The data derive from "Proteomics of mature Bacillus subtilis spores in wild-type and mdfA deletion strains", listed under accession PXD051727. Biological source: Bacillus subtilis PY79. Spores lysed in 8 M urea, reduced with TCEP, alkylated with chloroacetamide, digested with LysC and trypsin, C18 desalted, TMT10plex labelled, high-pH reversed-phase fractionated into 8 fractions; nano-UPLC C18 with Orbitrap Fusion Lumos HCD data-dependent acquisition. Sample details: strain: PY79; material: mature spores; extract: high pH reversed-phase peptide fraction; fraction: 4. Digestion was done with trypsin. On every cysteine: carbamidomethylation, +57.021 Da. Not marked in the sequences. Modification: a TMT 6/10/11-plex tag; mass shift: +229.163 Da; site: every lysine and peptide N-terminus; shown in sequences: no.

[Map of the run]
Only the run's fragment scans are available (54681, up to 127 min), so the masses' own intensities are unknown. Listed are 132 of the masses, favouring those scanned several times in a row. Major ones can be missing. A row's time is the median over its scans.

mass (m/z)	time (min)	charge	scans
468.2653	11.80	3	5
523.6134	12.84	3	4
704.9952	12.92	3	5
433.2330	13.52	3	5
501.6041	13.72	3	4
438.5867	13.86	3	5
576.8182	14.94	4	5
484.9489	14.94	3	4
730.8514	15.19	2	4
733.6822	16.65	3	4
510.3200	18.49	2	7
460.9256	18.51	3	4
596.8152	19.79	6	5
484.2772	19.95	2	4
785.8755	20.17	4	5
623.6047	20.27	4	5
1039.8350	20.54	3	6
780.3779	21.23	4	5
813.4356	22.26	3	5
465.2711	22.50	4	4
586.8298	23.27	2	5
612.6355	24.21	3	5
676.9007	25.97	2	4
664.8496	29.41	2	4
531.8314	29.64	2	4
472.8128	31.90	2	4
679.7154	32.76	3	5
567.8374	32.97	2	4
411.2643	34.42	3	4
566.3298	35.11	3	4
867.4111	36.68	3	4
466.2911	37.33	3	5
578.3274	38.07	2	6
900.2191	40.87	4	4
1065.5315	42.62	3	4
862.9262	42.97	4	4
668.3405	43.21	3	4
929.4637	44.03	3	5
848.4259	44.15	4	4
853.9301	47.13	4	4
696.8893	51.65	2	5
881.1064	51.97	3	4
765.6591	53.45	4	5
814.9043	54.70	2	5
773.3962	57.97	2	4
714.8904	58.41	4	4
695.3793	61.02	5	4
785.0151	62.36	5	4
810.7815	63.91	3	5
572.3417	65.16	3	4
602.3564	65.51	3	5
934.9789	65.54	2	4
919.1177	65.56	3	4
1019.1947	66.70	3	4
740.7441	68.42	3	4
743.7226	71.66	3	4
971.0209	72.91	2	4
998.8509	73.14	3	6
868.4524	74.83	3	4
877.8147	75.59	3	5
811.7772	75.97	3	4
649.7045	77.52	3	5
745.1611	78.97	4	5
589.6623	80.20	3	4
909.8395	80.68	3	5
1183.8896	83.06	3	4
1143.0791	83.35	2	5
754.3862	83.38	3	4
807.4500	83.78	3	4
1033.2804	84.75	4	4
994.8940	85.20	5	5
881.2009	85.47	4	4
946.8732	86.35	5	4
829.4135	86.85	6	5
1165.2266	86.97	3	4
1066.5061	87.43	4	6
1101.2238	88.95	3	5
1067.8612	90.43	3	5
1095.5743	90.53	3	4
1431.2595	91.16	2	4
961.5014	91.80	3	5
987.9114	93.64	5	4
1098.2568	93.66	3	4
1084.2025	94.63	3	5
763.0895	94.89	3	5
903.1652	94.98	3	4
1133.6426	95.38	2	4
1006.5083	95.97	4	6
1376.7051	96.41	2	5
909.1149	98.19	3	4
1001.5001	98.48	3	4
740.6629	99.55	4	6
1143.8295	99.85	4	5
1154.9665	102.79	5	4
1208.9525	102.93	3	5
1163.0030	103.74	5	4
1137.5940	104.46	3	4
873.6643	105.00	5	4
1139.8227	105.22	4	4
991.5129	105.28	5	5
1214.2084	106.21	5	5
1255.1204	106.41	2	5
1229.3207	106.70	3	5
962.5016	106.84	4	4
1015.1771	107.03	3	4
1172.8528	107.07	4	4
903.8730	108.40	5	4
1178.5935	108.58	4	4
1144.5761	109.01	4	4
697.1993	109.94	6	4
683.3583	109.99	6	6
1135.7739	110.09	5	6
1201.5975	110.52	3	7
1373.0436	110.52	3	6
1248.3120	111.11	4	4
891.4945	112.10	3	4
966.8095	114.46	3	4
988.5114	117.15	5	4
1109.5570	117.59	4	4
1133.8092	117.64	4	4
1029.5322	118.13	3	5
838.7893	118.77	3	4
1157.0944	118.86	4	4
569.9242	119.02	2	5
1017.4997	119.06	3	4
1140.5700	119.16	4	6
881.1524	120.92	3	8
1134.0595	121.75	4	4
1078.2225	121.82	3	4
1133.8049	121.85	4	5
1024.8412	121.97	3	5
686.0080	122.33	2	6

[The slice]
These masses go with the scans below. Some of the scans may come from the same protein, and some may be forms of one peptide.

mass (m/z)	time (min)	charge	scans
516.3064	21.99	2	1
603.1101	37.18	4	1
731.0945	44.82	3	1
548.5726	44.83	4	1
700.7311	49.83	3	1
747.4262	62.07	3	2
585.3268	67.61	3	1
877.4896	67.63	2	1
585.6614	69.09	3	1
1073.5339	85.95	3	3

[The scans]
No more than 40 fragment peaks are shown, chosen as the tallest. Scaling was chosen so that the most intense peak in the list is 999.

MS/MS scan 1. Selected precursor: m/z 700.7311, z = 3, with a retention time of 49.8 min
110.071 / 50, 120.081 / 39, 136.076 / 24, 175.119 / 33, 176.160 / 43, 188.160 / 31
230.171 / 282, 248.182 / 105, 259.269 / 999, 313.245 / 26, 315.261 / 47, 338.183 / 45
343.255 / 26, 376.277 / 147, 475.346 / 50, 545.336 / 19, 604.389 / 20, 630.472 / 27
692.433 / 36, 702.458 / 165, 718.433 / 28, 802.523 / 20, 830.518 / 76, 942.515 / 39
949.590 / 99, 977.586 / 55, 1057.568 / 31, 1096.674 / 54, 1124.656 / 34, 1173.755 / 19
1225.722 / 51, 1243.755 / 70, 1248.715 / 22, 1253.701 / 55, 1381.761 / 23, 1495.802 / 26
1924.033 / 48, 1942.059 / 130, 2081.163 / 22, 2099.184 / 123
Assignments:
mz,ion
120.081,immonium F
230.171,tag ion
376.277,y1
475.346,y2
604.389,y3
702.458,b2
718.433,y4
802.523,a3
830.518,b3
949.590,a4
977.586,b4
1124.656,b5
1253.701,b6
1381.761,b7
1495.802,b8
2099.184,precursor
Top hit: KDQFFEQNEVK as its M+1 isotope, 0.99

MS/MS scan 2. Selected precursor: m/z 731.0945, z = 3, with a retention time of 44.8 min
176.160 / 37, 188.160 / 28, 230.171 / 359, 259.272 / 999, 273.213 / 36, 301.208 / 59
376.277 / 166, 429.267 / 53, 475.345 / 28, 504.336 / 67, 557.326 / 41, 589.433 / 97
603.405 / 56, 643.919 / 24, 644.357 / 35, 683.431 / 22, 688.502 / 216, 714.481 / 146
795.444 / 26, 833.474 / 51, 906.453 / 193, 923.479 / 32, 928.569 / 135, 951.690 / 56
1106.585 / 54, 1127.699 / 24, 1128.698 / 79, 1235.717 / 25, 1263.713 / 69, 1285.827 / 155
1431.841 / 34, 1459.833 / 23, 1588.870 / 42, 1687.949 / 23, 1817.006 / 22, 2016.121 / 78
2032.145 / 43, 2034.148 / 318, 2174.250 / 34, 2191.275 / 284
Assignments:
mz,ion
230.171,tag ion
273.213,a1
301.208,b1
376.277,y1
429.267,b2
504.336,y2
557.326,b3
603.405,y3
644.357,b4
683.431,internal KPVE
906.453,b6
928.569,y6
1235.717,a7
1263.713,b7
1285.827,y7
1431.841,a9
1459.833,b9
1588.870,b10
1687.949,b11
2191.275,precursor
Top hit: AQQSFDKPVEVQK, 0.99

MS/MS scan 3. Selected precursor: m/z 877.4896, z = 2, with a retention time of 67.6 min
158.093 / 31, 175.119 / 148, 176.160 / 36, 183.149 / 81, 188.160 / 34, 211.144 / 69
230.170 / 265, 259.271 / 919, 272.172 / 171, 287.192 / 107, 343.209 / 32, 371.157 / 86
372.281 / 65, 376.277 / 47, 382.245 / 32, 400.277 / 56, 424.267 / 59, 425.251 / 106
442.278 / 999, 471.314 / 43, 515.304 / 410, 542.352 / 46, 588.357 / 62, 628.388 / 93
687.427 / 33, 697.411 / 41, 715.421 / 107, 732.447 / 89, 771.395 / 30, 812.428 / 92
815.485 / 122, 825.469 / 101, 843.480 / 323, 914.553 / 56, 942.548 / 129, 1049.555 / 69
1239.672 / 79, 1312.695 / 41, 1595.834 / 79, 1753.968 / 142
Assignments:
mz,ion
158.093,y1-NH3
175.119,y1
183.149,internal PL-CO
211.144,internal PL
230.170,tag ion
287.192,b1
371.157,internal PTGD
372.281,a2
400.277,b2
424.267,y4-H2O
425.251,y4-NH3
442.278,y4
515.304,b3
628.388,b4
687.427,a5
697.411,b5-H2O
715.421,b5
812.428,y8
815.485,a6
825.469,b6-H2O
843.480,b6
914.553,a7
942.548,b7
1239.672,y12
1312.695,b11
1753.968,precursor
Top hit: GIDLSQVPTGDPLGR, 0.99

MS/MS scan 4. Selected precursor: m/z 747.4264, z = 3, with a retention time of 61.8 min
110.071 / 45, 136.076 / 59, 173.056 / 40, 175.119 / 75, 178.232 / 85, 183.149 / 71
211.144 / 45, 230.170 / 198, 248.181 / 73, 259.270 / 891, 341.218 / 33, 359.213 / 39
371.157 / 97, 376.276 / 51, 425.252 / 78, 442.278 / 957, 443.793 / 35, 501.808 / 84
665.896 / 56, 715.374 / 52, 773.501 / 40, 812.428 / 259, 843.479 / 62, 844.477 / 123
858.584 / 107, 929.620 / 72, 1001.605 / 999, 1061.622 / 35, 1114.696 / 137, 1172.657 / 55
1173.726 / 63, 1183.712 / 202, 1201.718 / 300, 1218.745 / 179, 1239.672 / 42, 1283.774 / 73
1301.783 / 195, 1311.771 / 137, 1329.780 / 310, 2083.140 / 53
Compared with scan 3, this peptide measures about 486.29 Da heavier. Shared peaks include that scan's y1, y4, y8 and y12. Shifted by that mass: scan 3's b1 to 773.501 (b3 here), b3 to 1001.605 (b5 here), b4 to 1114.696 (b6 here), b5 to 1201.718 (b7 here), b6 to 1329.780 (b8 here).
Assignments:
mz,ion
173.056,internal GD
175.119,y1
183.149,internal PL-CO
211.144,internal PL
230.170,tag ion
359.213,b1
371.157,internal PTGD
425.252,y4-NH3
442.278,y4
443.793,b4(2+)
715.374,y7
773.501,b3
812.428,y8
1001.605,b5
1114.696,b6
1173.726,a7
1183.712,b7-H2O
1201.718,b7
1239.672,y12
1301.783,a8
1311.771,b8-H2O
1329.780,b8
Top hit: EKGIDLSQVPTGDPLGR, 0.99

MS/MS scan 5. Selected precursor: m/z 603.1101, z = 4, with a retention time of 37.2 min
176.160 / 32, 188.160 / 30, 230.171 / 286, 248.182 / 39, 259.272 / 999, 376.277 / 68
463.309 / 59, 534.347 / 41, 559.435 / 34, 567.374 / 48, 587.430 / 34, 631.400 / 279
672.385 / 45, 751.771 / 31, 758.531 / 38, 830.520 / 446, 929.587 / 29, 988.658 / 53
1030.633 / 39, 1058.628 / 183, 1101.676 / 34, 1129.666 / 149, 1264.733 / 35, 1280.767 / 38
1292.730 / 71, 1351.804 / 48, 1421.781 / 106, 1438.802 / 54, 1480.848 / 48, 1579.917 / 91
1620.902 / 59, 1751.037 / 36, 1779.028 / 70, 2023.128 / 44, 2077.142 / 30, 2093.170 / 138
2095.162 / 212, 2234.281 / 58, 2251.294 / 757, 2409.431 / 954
Assignments:
mz,ion
230.171,tag ion
376.277,y1
463.309,y2
534.347,y3
559.435,a1
587.430,b1
631.400,y4
830.520,b3
929.587,b4
988.658,y5
1030.633,a5
1058.628,b5
1101.676,a6
1129.666,b6
1264.733,a7
1280.767,y7
1292.730,b7
1351.804,y8
1421.781,b8
1480.848,y9
1579.917,y10
1751.037,a9
1779.028,b9
2409.431,precursor
Top hit: KQDVEAYEKPASK, 0.99

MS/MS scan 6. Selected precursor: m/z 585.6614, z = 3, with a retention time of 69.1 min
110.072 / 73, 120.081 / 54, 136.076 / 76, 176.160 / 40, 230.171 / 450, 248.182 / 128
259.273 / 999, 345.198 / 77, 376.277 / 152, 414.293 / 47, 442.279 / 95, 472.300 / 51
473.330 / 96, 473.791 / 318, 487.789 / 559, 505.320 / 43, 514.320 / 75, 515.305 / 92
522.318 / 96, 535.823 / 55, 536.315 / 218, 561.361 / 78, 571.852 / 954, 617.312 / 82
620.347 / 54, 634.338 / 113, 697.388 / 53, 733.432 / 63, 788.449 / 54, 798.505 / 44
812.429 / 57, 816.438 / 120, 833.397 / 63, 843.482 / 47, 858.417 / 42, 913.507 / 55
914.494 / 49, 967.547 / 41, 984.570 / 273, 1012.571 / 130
Assignments:
mz,ion
230.171,tag ion
442.279,y4
515.305,b3
812.429,y8
843.482,b6
Top hit: GIDLSQVPTGDPLGR as its M+1 isotope, 0.50

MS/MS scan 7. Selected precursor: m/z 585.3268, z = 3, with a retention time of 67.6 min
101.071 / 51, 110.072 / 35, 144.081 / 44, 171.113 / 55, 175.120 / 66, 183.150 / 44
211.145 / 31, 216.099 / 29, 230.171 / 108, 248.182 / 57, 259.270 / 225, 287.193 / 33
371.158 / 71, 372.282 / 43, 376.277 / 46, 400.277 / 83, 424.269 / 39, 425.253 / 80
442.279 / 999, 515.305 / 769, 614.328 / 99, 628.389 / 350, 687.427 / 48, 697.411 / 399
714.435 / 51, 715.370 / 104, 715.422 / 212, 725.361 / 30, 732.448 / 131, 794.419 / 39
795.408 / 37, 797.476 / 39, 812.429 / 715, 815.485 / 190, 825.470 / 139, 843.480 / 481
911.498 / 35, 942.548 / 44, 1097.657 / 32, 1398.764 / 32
The same neutral mass as scan 3, in a different charge state and at about the same time. The peaks in common include scan 3's b3, b4, b5, b6, b7, y1, y4 and y8.
Assignments:
mz,ion
101.071,immonium Q
171.113,internal LG
175.120,y1
183.150,internal PL-CO
211.145,internal PL
216.099,internal SQ
230.171,tag ion
287.193,b1
371.158,internal PTGD
372.282,a2
400.277,b2
424.269,y4-H2O
425.253,y4-NH3
442.279,y4
515.305,b3
614.328,y6
628.389,b4
687.427,a5
697.411,b5-H2O
715.370,y7
715.422,b5
794.419,y8-H2O
795.408,y8-NH3
812.429,y8
815.485,a6
825.470,b6-H2O
843.480,b6
911.498,y9
942.548,b7
Top hit: GIDLSQVPTGDPLGR, 0.99

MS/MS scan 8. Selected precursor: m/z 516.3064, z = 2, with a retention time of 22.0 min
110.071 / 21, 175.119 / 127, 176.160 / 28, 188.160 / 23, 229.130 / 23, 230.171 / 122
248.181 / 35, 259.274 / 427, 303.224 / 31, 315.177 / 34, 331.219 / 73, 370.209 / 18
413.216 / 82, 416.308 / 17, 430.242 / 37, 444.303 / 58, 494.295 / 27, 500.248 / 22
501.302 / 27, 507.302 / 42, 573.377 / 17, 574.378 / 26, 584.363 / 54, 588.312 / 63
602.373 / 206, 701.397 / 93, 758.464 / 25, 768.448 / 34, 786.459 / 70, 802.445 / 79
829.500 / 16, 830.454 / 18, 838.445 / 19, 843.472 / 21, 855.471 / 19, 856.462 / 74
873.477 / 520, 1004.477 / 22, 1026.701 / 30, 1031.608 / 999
Assignments:
mz,ion
175.119,y1
229.130,y2-NH3
230.171,tag ion
303.224,a1
315.177,y3-H2O
331.219,b1
413.216,y4-NH3
416.308,a2
430.242,y4
444.303,b2
500.248,y5-NH3
507.302,precursor-H2O(2+)
574.378,a4
584.363,b4-H2O
588.312,y6
602.373,b4
701.397,y7
758.464,a6
768.448,b6-H2O
786.459,b6
1031.608,precursor
Top hit: TIASPSAR, 0.99

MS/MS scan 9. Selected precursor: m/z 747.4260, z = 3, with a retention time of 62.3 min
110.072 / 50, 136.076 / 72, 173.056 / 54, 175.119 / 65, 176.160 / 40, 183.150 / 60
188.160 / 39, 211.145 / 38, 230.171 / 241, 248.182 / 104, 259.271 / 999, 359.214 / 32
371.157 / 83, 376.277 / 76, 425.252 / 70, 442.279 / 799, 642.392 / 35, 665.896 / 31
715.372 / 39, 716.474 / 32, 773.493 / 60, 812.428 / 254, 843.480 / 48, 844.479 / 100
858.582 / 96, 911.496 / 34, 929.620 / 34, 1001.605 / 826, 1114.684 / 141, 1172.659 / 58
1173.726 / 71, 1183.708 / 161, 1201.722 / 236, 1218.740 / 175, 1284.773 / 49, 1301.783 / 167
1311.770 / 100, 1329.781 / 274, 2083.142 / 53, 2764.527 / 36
The same precursor as scan 4. The peaks in common include that scan's b5, b6, b7, b8, y1, y4, y7 and y8.
Assignments:
mz,ion
173.056,internal GD
175.119,y1
183.150,internal PL-CO
211.145,internal PL
230.171,tag ion
359.214,b1
371.157,internal PTGD
425.252,y4-NH3
442.279,y4
715.372,y7
716.474,b2
773.493,b3
812.428,y8
911.496,y9
1001.605,b5
1114.684,b6
1173.726,a7
1183.708,b7-H2O
1201.722,b7
1301.783,a8
1311.770,b8-H2O
1329.781,b8
Top hit: EKGIDLSQVPTGDPLGR, 0.99

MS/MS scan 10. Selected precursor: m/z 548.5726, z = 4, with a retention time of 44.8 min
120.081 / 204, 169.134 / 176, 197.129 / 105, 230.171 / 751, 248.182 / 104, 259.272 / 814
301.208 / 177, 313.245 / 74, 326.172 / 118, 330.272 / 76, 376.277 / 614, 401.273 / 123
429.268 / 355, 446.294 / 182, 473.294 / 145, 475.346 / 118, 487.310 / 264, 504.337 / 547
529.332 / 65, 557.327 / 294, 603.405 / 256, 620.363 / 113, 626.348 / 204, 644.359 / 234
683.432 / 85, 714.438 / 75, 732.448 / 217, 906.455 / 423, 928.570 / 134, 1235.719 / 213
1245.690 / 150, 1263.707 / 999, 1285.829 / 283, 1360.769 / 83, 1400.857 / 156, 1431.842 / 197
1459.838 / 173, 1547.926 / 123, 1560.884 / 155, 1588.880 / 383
The same neutral mass as scan 2, in a different charge state and at about the same time. Shared peaks include that scan's b7, b9, b10, y1, y2, y3, y6 and y7.
Assignments:
mz,ion
120.081,immonium F
169.134,internal PV-CO
197.129,internal PV
230.171,tag ion
301.208,b1
326.172,internal PVE
376.277,y1
401.273,a2
429.268,b2
473.294,internal DK
487.310,y2-NH3
504.337,y2
529.332,a3
557.327,b3
603.405,y3
620.363,internal FDK
626.348,b4-H2O
644.359,b4
683.432,internal KPVE
714.438,y4-H2O
732.448,y4
906.455,b6
928.570,y6
1235.719,a7
1263.707,b7
1285.829,y7
1360.769,b8
1400.857,y8
1431.842,a9
1459.838,b9
1547.926,y9
1560.884,a10
1588.880,b10
Top hit: AQQSFDKPVEVQK, 0.99

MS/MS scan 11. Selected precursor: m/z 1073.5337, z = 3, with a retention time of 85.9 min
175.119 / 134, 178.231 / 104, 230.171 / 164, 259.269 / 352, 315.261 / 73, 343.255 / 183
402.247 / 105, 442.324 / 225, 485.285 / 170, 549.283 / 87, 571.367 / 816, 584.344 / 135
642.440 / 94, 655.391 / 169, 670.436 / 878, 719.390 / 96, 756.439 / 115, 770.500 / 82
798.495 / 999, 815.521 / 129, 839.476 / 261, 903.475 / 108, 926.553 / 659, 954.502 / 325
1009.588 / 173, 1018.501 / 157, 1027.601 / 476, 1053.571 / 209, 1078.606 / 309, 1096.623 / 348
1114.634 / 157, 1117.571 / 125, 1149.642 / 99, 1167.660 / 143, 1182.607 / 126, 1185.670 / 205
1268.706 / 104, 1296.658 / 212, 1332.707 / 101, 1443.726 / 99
Assignments:
mz,ion
175.119,y1
230.171,tag ion
315.261,a1
343.255,b1
402.247,y3
442.324,b2
485.285,y4-CH4SO
549.283,y4
571.367,b3
642.440,a4
655.391,y6-CH4SO
670.436,b4
719.390,y6
756.439,y7-CH4SO
770.500,a5
798.495,b5
926.553,b6
1009.588,b7-H2O
1027.601,b7
1096.623,b8-H2O
1114.634,b8
1167.660,b9-H2O
1185.670,b9
Top hit: LVEVQQTSAMLTTFNEVDM(diox)TAVM(ox)NLR, 0.35

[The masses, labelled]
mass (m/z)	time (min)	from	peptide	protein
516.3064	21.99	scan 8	TIASPSAR	odhB
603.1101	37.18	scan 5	KQDVEAYEKPASK	odhB
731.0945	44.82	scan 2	AQQSFDKPVEVQK	odhB
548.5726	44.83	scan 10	AQQSFDKPVEVQK	odhB
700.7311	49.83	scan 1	KDQFFEQNEVK as its M+1 isotope	odhB
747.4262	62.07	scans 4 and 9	EKGIDLSQVPTGDPLGR	odhB
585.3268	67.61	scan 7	GIDLSQVPTGDPLGR	odhB
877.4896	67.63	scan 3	GIDLSQVPTGDPLGR	odhB
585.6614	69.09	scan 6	GIDLSQVPTGDPLGR as its M+1 isotope (uncertain)	odhB, if the peptide is right
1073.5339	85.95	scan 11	LVEVQQTSAMLTTFNEVDM(diox)TAVM(ox)NLR (only a guess)	odhB, if the peptide is right

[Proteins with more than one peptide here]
- Scans 1, 2, 3, 4, 5, 7, 8, 9 and 10: 6 peptides of Dihydrolipoyllysine-residue succinyltransferase component of 2-oxoglutarate dehydrogenase complex (odhB, P16263). These scans cover residues 122-129, 134-150, 153-165, 179-191 and 232-242 of its 417 residues. Scans 6 and 11 may belong here too.